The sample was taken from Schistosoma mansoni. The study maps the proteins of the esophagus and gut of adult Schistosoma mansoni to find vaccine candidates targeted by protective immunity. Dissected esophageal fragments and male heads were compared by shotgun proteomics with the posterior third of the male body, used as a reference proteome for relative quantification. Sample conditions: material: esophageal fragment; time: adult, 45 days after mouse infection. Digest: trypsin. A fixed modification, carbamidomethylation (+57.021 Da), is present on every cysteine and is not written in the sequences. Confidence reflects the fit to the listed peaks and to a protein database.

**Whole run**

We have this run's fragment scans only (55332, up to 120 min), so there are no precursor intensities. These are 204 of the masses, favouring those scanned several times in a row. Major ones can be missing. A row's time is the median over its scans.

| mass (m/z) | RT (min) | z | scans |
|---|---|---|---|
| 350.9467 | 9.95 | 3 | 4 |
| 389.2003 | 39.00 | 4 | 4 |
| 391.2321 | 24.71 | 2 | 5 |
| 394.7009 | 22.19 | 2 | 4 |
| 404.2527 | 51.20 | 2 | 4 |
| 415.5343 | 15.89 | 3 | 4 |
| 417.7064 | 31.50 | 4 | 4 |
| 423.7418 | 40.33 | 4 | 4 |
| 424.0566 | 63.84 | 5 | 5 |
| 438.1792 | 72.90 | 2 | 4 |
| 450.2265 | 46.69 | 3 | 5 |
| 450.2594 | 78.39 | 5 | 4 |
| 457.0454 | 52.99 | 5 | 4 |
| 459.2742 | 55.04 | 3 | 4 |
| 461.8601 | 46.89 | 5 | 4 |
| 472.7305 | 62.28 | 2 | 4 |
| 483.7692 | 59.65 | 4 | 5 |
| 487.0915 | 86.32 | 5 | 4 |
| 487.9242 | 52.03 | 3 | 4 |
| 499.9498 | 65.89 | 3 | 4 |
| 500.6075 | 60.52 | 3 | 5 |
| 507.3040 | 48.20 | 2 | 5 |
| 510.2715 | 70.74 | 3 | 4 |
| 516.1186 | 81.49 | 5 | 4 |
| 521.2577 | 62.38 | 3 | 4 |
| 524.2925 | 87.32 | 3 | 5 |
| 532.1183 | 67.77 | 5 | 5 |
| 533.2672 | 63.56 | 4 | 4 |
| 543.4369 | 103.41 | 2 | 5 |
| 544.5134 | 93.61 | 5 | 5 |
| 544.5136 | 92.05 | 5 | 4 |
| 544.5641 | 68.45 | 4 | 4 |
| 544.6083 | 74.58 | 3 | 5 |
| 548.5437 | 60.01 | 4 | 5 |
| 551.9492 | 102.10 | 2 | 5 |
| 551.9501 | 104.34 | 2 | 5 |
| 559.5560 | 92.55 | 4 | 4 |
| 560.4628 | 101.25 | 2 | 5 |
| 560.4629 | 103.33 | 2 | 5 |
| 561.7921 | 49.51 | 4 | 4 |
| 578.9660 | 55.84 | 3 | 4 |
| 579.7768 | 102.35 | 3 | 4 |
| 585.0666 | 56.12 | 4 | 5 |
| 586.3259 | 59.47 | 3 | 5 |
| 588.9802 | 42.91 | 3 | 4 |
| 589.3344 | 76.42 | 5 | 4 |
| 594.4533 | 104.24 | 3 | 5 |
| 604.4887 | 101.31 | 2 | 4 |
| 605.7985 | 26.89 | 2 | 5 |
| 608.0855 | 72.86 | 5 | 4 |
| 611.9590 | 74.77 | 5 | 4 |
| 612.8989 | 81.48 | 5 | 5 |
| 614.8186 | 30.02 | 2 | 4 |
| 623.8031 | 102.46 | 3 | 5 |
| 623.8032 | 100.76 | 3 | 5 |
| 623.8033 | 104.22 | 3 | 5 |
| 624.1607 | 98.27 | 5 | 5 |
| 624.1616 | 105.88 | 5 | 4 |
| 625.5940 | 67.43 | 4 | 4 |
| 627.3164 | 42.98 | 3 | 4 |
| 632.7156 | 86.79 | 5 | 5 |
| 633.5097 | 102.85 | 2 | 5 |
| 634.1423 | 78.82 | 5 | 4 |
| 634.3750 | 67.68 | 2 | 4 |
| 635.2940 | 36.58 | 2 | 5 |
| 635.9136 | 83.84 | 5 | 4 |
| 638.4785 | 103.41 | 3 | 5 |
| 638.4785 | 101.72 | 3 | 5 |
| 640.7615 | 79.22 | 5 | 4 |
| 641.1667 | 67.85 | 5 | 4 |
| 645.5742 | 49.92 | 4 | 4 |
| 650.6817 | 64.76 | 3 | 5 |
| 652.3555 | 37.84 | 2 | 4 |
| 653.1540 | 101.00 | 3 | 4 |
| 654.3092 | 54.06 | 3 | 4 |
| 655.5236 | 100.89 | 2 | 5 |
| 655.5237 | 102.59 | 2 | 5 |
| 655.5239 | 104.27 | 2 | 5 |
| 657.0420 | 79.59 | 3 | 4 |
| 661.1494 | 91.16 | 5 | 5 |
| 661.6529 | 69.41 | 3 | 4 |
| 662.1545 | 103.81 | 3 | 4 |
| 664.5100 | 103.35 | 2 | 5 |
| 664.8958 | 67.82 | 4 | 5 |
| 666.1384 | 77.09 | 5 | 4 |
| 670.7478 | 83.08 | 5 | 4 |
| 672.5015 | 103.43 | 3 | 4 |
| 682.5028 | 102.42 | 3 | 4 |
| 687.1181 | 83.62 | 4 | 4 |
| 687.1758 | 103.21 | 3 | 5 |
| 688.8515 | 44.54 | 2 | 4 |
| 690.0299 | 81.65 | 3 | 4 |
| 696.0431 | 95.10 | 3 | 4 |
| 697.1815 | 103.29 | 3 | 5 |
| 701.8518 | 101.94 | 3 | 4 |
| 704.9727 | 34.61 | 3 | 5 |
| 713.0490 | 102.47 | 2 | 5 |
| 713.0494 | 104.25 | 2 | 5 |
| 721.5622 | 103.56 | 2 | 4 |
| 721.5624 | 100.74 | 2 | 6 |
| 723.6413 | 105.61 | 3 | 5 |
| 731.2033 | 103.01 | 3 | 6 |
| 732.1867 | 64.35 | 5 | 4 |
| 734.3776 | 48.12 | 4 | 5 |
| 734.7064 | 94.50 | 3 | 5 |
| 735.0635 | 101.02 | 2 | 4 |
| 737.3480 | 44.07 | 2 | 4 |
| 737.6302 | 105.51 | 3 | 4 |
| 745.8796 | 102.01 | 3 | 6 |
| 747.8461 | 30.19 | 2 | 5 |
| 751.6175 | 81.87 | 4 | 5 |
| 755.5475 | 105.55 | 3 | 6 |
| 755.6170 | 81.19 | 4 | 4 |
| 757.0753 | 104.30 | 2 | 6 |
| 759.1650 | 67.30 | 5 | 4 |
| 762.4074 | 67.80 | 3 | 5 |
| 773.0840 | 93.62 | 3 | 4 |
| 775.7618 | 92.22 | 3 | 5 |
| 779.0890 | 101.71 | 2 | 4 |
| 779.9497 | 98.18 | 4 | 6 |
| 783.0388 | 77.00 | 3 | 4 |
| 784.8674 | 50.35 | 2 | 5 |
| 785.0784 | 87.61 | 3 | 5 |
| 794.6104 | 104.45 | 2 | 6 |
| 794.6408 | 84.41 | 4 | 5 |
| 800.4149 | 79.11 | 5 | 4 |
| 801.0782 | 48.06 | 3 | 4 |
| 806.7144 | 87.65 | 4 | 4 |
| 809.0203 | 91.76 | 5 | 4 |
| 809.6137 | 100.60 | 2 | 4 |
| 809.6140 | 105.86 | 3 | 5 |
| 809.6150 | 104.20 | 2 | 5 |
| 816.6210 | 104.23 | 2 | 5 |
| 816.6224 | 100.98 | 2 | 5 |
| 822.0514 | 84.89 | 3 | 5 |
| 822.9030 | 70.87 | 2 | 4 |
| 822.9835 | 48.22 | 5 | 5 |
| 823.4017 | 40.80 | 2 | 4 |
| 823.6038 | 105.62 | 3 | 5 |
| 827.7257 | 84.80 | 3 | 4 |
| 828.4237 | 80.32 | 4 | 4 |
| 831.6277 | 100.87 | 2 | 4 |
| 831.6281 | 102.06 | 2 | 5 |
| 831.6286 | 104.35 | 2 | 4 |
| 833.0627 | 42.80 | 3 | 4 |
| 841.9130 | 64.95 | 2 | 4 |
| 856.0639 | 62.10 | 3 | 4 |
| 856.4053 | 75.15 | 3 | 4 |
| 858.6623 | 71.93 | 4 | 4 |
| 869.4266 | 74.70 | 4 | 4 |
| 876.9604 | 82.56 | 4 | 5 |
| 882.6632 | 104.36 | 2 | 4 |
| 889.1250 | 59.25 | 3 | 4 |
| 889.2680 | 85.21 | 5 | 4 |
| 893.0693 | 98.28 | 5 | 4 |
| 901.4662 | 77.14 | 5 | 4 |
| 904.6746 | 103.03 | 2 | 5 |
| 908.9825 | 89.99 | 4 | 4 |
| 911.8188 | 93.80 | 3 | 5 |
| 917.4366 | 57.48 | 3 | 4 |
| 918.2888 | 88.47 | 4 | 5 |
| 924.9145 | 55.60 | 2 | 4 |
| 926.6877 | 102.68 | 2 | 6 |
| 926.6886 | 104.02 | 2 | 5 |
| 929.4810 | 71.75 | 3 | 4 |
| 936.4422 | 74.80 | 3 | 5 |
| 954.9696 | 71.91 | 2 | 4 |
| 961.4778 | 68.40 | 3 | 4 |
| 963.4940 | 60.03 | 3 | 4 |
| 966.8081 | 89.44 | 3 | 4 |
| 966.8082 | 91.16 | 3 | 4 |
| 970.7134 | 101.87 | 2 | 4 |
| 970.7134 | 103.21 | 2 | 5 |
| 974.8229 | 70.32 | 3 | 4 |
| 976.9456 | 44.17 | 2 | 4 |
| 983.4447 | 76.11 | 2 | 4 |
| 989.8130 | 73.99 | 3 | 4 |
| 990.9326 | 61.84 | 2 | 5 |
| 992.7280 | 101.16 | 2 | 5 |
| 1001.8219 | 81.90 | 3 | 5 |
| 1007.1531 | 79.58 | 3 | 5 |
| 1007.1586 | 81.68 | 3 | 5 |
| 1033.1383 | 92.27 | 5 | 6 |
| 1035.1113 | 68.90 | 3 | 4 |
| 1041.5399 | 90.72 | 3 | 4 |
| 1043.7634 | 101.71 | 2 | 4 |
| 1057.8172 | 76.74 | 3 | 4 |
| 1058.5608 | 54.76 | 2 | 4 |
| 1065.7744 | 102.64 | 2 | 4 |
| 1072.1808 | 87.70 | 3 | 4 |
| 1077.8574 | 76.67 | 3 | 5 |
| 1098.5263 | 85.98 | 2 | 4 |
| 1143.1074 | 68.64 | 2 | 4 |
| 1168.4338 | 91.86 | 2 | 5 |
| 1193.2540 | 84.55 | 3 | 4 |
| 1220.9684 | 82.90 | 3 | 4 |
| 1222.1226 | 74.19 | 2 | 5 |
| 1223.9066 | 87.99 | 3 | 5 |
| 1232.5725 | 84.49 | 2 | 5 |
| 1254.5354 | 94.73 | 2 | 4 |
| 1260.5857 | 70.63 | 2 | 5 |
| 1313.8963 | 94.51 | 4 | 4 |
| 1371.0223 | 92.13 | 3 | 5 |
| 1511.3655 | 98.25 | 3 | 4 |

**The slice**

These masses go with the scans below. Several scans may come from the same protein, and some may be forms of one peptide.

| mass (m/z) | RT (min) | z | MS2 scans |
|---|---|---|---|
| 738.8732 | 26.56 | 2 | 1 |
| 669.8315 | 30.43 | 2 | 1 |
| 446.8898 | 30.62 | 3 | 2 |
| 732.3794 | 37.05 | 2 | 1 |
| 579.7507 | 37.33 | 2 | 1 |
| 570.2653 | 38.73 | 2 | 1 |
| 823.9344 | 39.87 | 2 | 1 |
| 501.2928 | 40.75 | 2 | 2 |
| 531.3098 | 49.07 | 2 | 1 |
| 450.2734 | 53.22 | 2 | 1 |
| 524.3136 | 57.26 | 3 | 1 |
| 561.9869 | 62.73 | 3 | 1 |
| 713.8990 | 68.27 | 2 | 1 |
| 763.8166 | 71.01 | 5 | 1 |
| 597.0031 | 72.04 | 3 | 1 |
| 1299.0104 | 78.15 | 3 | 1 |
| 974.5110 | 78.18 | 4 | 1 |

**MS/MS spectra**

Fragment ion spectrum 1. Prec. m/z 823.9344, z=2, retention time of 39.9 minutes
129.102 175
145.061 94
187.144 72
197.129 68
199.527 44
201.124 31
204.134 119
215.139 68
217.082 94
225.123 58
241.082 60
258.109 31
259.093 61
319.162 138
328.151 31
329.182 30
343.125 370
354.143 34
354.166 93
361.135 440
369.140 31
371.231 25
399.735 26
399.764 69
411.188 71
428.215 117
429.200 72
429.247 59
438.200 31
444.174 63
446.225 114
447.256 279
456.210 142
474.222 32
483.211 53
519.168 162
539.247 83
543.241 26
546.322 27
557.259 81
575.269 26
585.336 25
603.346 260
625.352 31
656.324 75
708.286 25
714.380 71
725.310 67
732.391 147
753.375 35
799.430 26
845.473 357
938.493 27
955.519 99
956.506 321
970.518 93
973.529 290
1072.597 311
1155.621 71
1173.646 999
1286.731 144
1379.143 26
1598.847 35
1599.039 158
Peak annotations: 204.134 y2 +GK, 319.162 y3 +D, 447.256 y4 +K, 546.322 y5 +V, 603.346 y6 +G, 732.391 y7 +E, 845.473 y8 +L, 973.529 y9 +Q, 1072.597 y10 +V, 1173.646 y11 +T, 1286.731 y12 +I, 145.061 b2 +SG, 361.135 b4 +DT, 474.222 b5 +I, 575.269 b6 +T, 129.102 y1-H2O, 429.247 y4-H2O, 585.336 y6-H2O, 714.380 y7-H2O, 955.519 y9-H2O, 956.506 y9-NH3, 343.125 b4-H2O, 456.210 b5-H2O, 557.259 b6-H2O, 656.324 b7-H2O, 446.225 a5, 187.144 internal TI-CO, 197.129 internal TI-H2O, 201.124 internal TV, 215.139 internal TI, 217.082 internal DT, 329.182 internal TVQ, 428.215 internal QLEG
Peptide candidates: {"SGDTITVQLEGVKDGK": "very strong, 99%"}
From: Dihydrolipoyl dehydrogenase (G4VCN8)

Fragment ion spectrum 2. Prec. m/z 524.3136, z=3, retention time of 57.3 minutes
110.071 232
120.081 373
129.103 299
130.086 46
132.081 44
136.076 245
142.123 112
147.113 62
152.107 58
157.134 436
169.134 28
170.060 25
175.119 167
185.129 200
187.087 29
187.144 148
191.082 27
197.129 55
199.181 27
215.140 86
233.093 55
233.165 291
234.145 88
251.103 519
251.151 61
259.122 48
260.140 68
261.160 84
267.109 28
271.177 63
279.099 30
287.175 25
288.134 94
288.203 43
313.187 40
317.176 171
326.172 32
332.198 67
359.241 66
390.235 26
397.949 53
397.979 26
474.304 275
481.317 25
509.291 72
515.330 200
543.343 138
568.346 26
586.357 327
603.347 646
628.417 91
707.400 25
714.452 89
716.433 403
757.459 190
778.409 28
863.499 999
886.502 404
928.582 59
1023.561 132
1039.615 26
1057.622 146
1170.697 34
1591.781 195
Peak annotations: 147.113 y1 +K, 234.145 y2 +S, 390.235 y4 +GV, 586.357 y6 +PV, 714.452 y7 +K, 928.582 y9 +TL, 1057.622 y10 +E, 215.140 b2 +LT, 129.103 y1-H2O, 130.086 y1-NH3, 568.346 y6-H2O, 1039.615 y10-H2O, 197.129 b2-H2O, 187.144 a2
Peptide candidates: {"LTWLETLKPVGVSK": "strong, 90%"}
From: Large ribosomal subunit protein uL4m (A0A3Q0KKS1)
Probably co-isolated: DYGVLHEELGVALR [z=3] - 175.119 y1, 279.099 b2, 288.203 y2, 359.241 y3, 515.330 y5, 628.417 y6, 757.459 y7, 886.502 y8, 1023.561 y9

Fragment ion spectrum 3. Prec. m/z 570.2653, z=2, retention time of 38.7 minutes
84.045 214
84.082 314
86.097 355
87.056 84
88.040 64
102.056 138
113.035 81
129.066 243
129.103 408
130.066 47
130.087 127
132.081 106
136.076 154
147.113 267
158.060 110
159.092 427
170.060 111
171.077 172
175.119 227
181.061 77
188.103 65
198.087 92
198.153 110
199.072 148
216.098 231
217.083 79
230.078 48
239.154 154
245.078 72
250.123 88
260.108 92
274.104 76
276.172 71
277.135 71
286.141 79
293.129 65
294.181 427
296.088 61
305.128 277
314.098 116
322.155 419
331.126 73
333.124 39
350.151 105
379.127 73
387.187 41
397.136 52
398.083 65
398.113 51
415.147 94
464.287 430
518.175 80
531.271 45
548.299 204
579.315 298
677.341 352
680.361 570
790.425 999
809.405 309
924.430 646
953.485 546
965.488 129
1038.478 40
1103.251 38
Peak annotations: 147.113 y1 +K, 294.181 y2 +F, 464.287 y4 +GL, 579.315 y5 +D, 680.361 y6 +T, 809.405 y7 +E, 924.430 y8 +D, 1038.478 y9 +N, 216.098 b2 +TN, 331.126 b3 +D, 129.103 y1-H2O, 130.087 y1-NH3, 276.172 y2-H2O, 198.087 b2-H2O, 199.072 b2-NH3, 314.098 b3-NH3, 188.103 a2, 274.104 internal TDG, 286.141 internal DGL, 387.187 internal TDGL, 84.045 imm(E-H2O), 84.082 imm(K-NH3), 86.097 imm(L/I), 87.056 imm(N), 88.040 imm(D), 102.056 imm(E)
Peptide candidates: {"TNDETDGLFK": "very strong, 99%"}
From: Dihydrolipoyl dehydrogenase (G4VCN8)

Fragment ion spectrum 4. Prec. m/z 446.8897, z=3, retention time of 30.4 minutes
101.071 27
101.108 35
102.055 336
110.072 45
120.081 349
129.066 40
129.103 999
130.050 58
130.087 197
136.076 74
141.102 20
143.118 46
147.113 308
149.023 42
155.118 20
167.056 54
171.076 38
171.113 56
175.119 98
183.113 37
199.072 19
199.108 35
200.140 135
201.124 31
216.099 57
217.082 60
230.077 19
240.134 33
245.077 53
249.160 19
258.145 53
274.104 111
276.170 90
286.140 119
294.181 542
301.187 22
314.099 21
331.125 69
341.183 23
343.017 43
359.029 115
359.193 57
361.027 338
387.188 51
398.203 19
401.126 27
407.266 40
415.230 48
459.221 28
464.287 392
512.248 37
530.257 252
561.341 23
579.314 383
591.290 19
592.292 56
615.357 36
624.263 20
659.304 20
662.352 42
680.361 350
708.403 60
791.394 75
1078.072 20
Against scan 3, this peptide measures about 199.13 Da heavier. The peaks in common include that scan's y1, y2, y4, y5 and y6. Moved by the same mass: that scan's b2 to 415.230 (b4 here), b3 to 530.257 (b5 here).
Peak annotations: 147.113 y1 +K, 294.181 y2 +F, 407.266 y3 +L, 464.287 y4 +G, 579.314 y5 +D, 680.361 y6 +T, 200.140 b2 +AK, 301.187 b3 +T, 415.230 b4 +N, 530.257 b5 +D, 659.304 b6 +E, 129.103 y1-H2O, 130.087 y1-NH3, 276.170 y2-H2O, 662.352 y6-H2O, 791.394 y7-H2O, 183.113 b2-NH3, 398.203 b4-NH3, 512.248 b5-H2O, 143.118 internal GL-CO, 171.113 internal GL, 199.072 internal TD-H2O, 216.099 internal TN, 217.082 internal TD, 230.077 internal ND, 245.077 internal DE, 274.104 internal TDG, 286.140 internal DGL, 331.125 internal TND, 387.188 internal TDGL, 459.221 internal KTND, 101.108 imm(K), 102.055 imm(E), 120.081 imm(F)
Peptide candidates: {"AKTNDETDGLFK": "very strong, 99%"}
From: Dihydrolipoyl dehydrogenase (G4VCN8)

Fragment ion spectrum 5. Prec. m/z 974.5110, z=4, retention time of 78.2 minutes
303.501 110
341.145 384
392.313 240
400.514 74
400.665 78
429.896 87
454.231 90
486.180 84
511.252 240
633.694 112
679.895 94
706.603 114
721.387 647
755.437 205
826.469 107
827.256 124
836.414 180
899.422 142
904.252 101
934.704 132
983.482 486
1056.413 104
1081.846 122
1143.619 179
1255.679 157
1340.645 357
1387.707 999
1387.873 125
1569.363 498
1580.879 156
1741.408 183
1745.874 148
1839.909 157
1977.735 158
Peak annotations: 511.252 y4, 721.387 y6 +PI, 836.414 y7 +D, 983.482 y8 +F, 341.145 internal PNE, 454.231 internal PNEI
Peptide candidates: {"VLISDSLATSRPVIQPVYYPNEINEIFDPISYNK": "weak, 60%"}
From: Aminopeptidase (A0A5K4FAH9), if the peptide is right

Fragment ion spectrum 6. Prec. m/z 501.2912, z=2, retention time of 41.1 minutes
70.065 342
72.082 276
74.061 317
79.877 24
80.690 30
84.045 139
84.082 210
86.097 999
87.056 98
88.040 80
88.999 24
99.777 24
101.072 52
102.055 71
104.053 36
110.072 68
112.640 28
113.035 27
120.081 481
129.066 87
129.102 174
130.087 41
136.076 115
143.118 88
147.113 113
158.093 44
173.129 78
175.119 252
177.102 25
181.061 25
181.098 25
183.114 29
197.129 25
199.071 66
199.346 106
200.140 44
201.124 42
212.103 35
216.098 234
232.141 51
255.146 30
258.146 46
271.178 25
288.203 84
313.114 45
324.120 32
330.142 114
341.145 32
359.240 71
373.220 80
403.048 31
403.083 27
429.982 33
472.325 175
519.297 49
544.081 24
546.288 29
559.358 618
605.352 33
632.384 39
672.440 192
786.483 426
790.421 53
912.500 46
Peak annotations: 175.119 y1 +R, 288.203 y2 +L, 359.240 y3 +A, 472.325 y4 +L, 559.358 y5 +S, 672.440 y6 +L, 786.483 y7 +N, 216.098 b2 +TN, 330.142 b3 +N, 158.093 y1-NH3, 271.178 y2-NH3, 199.071 b2-NH3, 313.114 b3-NH3, 74.061 a1, 173.129 internal LS-CO, 183.114 internal LS-H2O, 201.124 internal LS, 86.097 imm(L/I), 87.056 imm(N)
Peptide candidates: {"TNNLSLALR": "very strong, 99%"}
From: Protein-lysine N-methyltransferase SMYD4 (A0A3Q0KBD6)

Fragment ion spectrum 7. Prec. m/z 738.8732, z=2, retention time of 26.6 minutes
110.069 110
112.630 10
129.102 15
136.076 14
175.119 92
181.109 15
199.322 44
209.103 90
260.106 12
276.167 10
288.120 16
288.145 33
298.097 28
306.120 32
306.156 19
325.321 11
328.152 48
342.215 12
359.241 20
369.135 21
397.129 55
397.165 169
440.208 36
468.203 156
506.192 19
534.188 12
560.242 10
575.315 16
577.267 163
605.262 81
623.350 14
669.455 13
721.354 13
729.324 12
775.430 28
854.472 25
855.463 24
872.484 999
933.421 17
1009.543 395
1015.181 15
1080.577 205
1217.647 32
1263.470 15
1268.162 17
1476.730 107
Peak annotations: 175.119 y1 +R, 359.241 y3 +AL, 575.315 y5 +SE, 775.430 y7 +TV, 872.484 y8 +P, 1009.543 y9 +H, 1080.577 y10 +A, 1217.647 y11 +H, 260.106 b2 +VC, 397.165 b3 +H, 468.203 b4 +A, 605.262 b5 +H, 342.215 y3-NH3, 854.472 y8-H2O, 855.463 y8-NH3, 440.208 a4, 577.267 a5, 1476.730 precursor, 181.109 internal HA-CO, 209.103 internal HA, 288.120 internal SEA, 298.097 internal CH, 306.156 internal AHP, 369.135 internal CHA, 506.192 internal CHAH, 110.069 imm(H)
Peptide candidates: {"VCHAHPTVSEALR": "very strong, 99%"}
From: Dihydrolipoyl dehydrogenase (G4VCN8)

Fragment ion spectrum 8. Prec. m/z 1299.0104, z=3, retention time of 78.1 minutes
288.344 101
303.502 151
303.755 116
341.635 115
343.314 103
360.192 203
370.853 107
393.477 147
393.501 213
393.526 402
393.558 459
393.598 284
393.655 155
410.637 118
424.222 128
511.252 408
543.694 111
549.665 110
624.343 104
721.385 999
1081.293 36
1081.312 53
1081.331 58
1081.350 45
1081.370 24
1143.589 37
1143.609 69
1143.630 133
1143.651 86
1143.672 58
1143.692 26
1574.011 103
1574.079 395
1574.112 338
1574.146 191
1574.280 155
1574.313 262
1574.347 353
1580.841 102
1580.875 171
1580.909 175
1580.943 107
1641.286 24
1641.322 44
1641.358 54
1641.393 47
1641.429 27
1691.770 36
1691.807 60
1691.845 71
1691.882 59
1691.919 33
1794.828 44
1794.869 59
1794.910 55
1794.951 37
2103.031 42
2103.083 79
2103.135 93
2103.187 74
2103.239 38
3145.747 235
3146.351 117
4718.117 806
Peak annotations: 424.222 y3 +YNK, 511.252 y4 +S, 624.343 y5 +I, 721.385 y6 +P, 1143.630 b11, 1580.909 b15, 2103.135 b19, 360.192 internal PVY
Peptide candidates: {"VLISDSLATSRPVIQPVYYPNEINEIFDPISYNK": "weak, 60%"}
From: Aminopeptidase (A0A5K4FAH9), if the peptide is right

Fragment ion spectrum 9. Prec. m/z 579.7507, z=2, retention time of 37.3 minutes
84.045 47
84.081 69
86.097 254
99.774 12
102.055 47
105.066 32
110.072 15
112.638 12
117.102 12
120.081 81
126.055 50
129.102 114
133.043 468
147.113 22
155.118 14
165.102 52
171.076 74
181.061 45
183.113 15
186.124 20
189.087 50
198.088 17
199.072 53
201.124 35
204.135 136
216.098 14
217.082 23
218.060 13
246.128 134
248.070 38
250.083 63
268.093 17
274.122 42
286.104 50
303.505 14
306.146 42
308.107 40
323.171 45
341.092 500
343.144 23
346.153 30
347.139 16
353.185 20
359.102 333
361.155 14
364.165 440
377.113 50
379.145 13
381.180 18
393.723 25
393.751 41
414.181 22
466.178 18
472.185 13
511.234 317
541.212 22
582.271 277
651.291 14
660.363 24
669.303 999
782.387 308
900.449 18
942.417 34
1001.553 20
Peak annotations: 147.113 y1 +K, 204.135 y2 +G, 364.165 y3 +C, 511.234 y4 +F, 582.271 y5 +A, 669.303 y6 +S, 782.387 y7 +L, 942.417 y8 +C, 217.082 b2 +ES, 377.113 b3 +C, 129.102 y1-H2O, 186.124 y2-H2O, 346.153 y3-H2O, 347.139 y3-NH3, 651.291 y6-H2O, 199.072 b2-H2O, 359.102 b3-H2O, 472.185 b4-H2O, 102.055 a1, 189.087 a2, 183.113 internal LS-H2O, 201.124 internal LS, 218.060 internal CG, 246.128 internal CL-CO, 248.070 internal SC, 274.122 internal CL, 306.146 internal SAF, 308.107 internal FC, 343.144 internal SCL-H2O, 361.155 internal SCL, 379.145 internal AFC, 466.178 internal SAFC, 84.045 imm(E-H2O), 84.081 imm(K-NH3), 86.097 imm(L/I), 120.081 imm(F), 133.043 imm(C(cam))
Peptide candidates: {"ESCLSAFCGK": "very strong, 99%"}
From: Dihydrolipoyl dehydrogenase (G4VCN8)

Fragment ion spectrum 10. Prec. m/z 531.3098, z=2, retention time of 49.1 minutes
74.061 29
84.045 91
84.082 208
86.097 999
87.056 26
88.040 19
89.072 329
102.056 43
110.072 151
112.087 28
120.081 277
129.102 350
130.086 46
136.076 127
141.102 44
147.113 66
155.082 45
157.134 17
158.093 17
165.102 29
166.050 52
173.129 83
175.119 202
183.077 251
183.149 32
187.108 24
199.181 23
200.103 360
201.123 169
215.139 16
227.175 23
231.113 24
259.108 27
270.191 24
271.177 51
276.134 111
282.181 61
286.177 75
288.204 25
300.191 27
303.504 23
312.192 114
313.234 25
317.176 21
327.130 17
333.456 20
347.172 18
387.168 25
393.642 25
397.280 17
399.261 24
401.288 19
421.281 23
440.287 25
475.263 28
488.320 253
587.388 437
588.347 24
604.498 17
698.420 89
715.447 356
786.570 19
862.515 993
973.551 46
Peak annotations: 175.119 y1 +R, 288.204 y2 +I, 401.288 y3 +L, 488.320 y4 +S, 587.388 y5 +V, 715.447 y6 +Q, 862.515 y7 +F, 200.103 b2 +AQ, 347.172 b3 +F, 158.093 y1-NH3, 270.191 y2-H2O, 271.177 y2-NH3, 698.420 y6-NH3, 973.551 y8-NH3, 183.077 b2-NH3, 173.129 internal SL-CO, 187.108 internal VS, 199.181 internal LI-CO, 201.123 internal SL, 227.175 internal LI, 276.134 internal QF, 282.181 internal VSL-H2O, 300.191 internal VSL, 84.045 imm(Q-NH3), 86.097 imm(L/I), 112.087 imm(R-NH3), 120.081 imm(F)
Peptide candidates: {"AQFQVSLIR": "very strong, 99%"}
From: Aminopeptidase (A0A5K4FAH9)

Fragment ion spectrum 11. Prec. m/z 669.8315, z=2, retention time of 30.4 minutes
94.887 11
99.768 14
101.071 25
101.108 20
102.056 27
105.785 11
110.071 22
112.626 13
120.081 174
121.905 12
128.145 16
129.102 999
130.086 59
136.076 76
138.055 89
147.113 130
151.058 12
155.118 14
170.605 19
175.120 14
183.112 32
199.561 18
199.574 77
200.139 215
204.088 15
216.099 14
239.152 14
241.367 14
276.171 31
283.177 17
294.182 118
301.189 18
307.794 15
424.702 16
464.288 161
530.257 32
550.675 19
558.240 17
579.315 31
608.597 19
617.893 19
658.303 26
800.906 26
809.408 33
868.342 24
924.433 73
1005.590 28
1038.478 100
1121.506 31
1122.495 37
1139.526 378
The same neutral mass as scan 4, in a different charge state and at about the same time. The peaks in common include that scan's b2, b3, b5, y1, y2, y4 and y5.
Peak annotations: 147.113 y1 +K, 294.182 y2 +F, 464.288 y4 +GL, 579.315 y5 +D, 809.408 y7 +ET, 924.433 y8 +D, 1038.478 y9 +N, 1139.526 y10 +T, 200.139 b2 +AK, 301.189 b3 +T, 530.257 b5 +ND, 129.102 y1-H2O, 130.086 y1-NH3, 276.171 y2-H2O, 1121.506 y10-H2O, 1122.495 y10-NH3, 183.112 b2-NH3, 283.177 b3-H2O, 216.099 internal TN, 101.108 imm(K), 102.056 imm(E), 120.081 imm(F)
Peptide candidates: {"AKTNDETDGLFK": "very strong, 99%"}
From: Dihydrolipoyl dehydrogenase (G4VCN8)

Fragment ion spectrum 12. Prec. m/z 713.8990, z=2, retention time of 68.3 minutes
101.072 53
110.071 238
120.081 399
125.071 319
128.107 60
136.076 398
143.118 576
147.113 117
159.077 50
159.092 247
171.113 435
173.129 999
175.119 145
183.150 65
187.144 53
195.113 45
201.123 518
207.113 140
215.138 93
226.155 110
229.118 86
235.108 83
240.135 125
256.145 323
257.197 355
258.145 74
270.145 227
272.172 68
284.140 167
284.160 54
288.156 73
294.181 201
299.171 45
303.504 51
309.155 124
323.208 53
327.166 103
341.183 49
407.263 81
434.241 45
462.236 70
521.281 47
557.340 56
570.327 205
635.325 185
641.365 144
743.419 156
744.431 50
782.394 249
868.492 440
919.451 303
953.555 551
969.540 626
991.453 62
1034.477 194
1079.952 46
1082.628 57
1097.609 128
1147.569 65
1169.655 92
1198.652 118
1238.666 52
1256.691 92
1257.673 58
Peak annotations: 147.113 y1 +K, 294.181 y2 +F, 407.263 y3 +L, 570.327 y4 +Y, 641.365 y5 +A, 868.492 y8 +GGI, 969.540 y9 +T, 1082.628 y10 +L, 1169.655 y11 +S, 1256.691 y12 +S, 171.113 b2 +AV, 258.145 b3 +S, 1238.666 y12-H2O, 240.135 b3-H2O, 327.166 b4-H2O, 143.118 a2, 270.145 internal SSL-H2O, 288.156 internal SSL, 299.171 internal GGIA, 120.081 imm(F), 136.076 imm(Y)
Peptide candidates: {"AVSSLTGGIAYLFK": "very strong, 99%"}
From: Dihydrolipoyl dehydrogenase (G4VCN8)

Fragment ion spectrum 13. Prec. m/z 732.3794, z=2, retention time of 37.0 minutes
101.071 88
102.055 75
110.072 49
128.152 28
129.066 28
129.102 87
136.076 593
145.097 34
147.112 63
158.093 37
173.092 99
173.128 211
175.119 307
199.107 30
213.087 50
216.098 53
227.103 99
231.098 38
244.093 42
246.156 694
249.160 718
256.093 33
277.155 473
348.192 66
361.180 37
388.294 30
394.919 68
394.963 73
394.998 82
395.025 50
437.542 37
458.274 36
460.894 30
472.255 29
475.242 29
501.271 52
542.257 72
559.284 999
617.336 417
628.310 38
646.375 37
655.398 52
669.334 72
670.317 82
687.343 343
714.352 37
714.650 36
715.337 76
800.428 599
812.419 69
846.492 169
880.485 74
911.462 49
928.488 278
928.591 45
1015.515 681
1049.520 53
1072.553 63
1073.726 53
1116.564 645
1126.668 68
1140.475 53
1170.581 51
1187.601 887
Peak annotations: 175.119 y1 +R, 246.156 y2 +A, 361.180 y3 +D, 559.284 y5 +PT, 687.343 y6 +Q, 800.428 y7 +L, 928.488 y8 +Q, 1015.515 y9 +S, 1116.564 y10 +T, 1187.601 y11 +A, 277.155 b2 +YL, 348.192 b3 +A, 158.093 y1-NH3, 542.257 y5-NH3, 669.334 y6-H2O, 670.317 y6-NH3, 911.462 y8-NH3, 1170.581 y11-NH3, 249.160 a2, 145.097 internal AT-CO, 173.092 internal AT, 199.107 internal PT, 216.098 internal SQ, 101.071 imm(Q), 136.076 imm(Y)
Peptide candidates: {"YLATSQLQPTDAR": "very strong, 99%"}
From: Aminopeptidase (A0A5K4FAH9)

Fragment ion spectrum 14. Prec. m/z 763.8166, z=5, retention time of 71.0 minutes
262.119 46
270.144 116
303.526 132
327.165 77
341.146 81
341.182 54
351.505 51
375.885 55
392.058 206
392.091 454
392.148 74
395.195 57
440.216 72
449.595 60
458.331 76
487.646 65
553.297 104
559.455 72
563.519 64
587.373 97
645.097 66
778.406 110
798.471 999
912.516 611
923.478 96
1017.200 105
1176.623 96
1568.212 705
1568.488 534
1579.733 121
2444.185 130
Peak annotations: 458.331 y4, 587.373 y5 +E, 798.471 y7 +PN, 912.516 y8 +N, 327.165 b4-H2O, 262.119 internal GFG, 341.146 internal PNE, 440.216 internal PNEV, 553.297 internal PNEVL
Peptide candidates: {"AVSSLTGGIAYLFKQNKVDHVNGFGSIVNPNEVLVK": "weak, 60%"}
From: Dihydrolipoyl dehydrogenase (G4VCN8), if the peptide is right

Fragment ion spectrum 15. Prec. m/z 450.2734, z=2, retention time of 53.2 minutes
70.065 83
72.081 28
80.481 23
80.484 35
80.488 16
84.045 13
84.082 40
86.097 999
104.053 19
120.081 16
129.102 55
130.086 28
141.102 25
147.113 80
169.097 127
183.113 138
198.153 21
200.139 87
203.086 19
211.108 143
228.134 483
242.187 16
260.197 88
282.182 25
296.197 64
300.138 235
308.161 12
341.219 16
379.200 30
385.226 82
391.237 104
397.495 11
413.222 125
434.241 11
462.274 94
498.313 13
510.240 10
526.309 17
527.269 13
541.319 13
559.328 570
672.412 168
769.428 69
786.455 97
Peak annotations: 147.113 y1 +K, 260.197 y2 +L, 391.237 y3 +M, 462.274 y4 +A, 559.328 y5 +P, 672.412 y6 +L, 786.455 y7 +N, 228.134 b2 +LN, 341.219 b3 +L, 129.102 y1-H2O, 130.086 y1-NH3, 242.187 y2-H2O, 769.428 y7-NH3, 211.108 b2-NH3, 200.139 a2, 141.102 internal PA-CO, 169.097 internal PA, 203.086 internal AM, 282.182 internal LPA, 300.138 internal PAM, 413.222 internal LPAM, 70.065 imm(P), 84.082 imm(K-NH3), 86.097 imm(L/I), 104.053 imm(M)
Peptide candidates: {"LNLPAMLK": "very strong, 99%"}
From: Dihydrolipoyl dehydrogenase (G4VCN8)

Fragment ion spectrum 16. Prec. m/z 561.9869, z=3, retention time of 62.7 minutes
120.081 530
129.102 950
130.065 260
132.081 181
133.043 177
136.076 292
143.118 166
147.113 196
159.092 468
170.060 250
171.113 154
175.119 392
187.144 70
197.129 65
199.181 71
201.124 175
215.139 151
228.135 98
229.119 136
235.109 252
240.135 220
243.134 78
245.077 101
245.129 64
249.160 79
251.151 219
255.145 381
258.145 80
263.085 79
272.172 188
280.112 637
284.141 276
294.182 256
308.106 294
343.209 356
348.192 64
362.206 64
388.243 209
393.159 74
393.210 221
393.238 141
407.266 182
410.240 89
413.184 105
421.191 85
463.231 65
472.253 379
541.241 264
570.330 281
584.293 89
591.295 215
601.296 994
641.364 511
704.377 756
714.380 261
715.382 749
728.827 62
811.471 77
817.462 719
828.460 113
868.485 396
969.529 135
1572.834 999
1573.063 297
Compared with scan 12, this peptide measures about 257.16 Da heavier. The peaks in common include scan 12's y1, y2, y3, y4, y5, y8 and y9.
Peak annotations: 147.113 y1 +K, 294.182 y2 +F, 407.266 y3 +L, 570.330 y4 +Y, 641.364 y5 +A, 811.471 y7 +GI, 868.485 y8 +G, 969.529 y9 +T, 258.145 b2 +EK, 129.102 y1-H2O, 240.135 b2-H2O, 410.240 b4-H2O, 120.081 imm(F), 136.076 imm(Y)
Peptide candidates: {"EKAVSSLTGGIAYLFK": "strong, 90%"}
From: Dihydrolipoyl dehydrogenase (G4VCN8)
Probably co-isolated: WKPWEQLIEEAPR [z=3] - 175.119 y1, 272.172 y2, 343.209 y3, 472.253 y4, 601.296 y5, 714.380 y6

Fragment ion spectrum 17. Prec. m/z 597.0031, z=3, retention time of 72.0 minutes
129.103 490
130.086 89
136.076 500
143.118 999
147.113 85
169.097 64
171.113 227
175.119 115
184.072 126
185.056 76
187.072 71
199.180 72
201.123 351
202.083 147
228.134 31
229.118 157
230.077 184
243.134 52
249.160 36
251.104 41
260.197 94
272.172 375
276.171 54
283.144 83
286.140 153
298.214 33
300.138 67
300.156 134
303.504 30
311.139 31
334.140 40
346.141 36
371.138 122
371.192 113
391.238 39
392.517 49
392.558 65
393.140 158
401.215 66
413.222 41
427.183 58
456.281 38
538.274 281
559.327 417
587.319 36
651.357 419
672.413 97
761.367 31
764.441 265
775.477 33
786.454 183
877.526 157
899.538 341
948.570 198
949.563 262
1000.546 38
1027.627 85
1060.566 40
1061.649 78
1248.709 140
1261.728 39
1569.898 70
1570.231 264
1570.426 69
Relative to scan 15, the neutral mass is about 889.46 Da heavier. The peaks in common include scan 15's y1, y2, y3, y5, y6 and y7.
Peak annotations: 147.113 y1 +K, 260.197 y2 +L, 391.238 y3 +M, 559.327 y5 +PA, 672.413 y6 +L, 786.454 y7 +N, 899.538 y8 +L, 1027.627 y9 +K, 1261.728 y11 +SF, 171.113 b2 +GI, 286.140 b3 +D, 129.103 y1-H2O, 130.086 y1-NH3, 143.118 a2, 300.138 internal PAM, 413.222 internal LPAM
Peptide candidates: {"GIDIESFKLNLPAMLK": "very strong, 99%"}
From: Dihydrolipoyl dehydrogenase (G4VCN8)

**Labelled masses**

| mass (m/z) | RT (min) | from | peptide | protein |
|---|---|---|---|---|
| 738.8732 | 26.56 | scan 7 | VCHAHPTVSEALR | Dihydrolipoyl dehydrogenase (G4VCN8) |
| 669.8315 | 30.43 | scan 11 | AKTNDETDGLFK | Dihydrolipoyl dehydrogenase (G4VCN8) |
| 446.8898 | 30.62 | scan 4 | AKTNDETDGLFK | Dihydrolipoyl dehydrogenase (G4VCN8) |
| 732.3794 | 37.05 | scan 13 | YLATSQLQPTDAR | Aminopeptidase (A0A5K4FAH9) |
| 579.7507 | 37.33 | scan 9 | ESCLSAFCGK | Dihydrolipoyl dehydrogenase (G4VCN8) |
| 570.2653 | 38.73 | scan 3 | TNDETDGLFK | Dihydrolipoyl dehydrogenase (G4VCN8) |
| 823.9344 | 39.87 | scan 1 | SGDTITVQLEGVKDGK | Dihydrolipoyl dehydrogenase (G4VCN8) |
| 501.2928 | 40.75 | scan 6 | TNNLSLALR | Protein-lysine N-methyltransferase SMYD4 (A0A3Q0KBD6) |
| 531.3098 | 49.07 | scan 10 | AQFQVSLIR | Aminopeptidase (A0A5K4FAH9) |
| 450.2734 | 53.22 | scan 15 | LNLPAMLK | Dihydrolipoyl dehydrogenase (G4VCN8) |
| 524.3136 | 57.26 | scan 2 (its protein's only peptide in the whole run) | LTWLETLKPVGVSK | Large ribosomal subunit protein uL4m (A0A3Q0KKS1) (rests on one peptide) |
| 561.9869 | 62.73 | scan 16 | EKAVSSLTGGIAYLFK | Dihydrolipoyl dehydrogenase (G4VCN8) |
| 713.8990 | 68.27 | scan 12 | AVSSLTGGIAYLFK | Dihydrolipoyl dehydrogenase (G4VCN8) |
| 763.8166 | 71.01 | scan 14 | AVSSLTGGIAYLFKQNKVDHVNGFGSIVNPNEVLVK (uncertain) | Dihydrolipoyl dehydrogenase (G4VCN8), if the peptide is right |
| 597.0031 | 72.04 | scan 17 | GIDIESFKLNLPAMLK | Dihydrolipoyl dehydrogenase (G4VCN8) |
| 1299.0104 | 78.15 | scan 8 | VLISDSLATSRPVIQPVYYPNEINEIFDPISYNK (uncertain) | Aminopeptidase (A0A5K4FAH9), if the peptide is right |
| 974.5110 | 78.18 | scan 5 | VLISDSLATSRPVIQPVYYPNEINEIFDPISYNK (uncertain) | Aminopeptidase (A0A5K4FAH9), if the peptide is right |

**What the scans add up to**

- Scans 1, 3, 4, 7, 9, 11, 12, 15, 16 and 17: 9 peptides of Dihydrolipoyl dehydrogenase (G4VCN8). These scans cover residues 98-113, 116-131, 272-287, 416-427 and 470-492 of its 497 residues. Scan 14 may belong here too.
- Scans 10 and 13: 2 peptides of Aminopeptidase (A0A5K4FAH9). These scans cover residues 289-301 and 314-322 of its 1083 residues. Scans 5 and 8 may belong here too.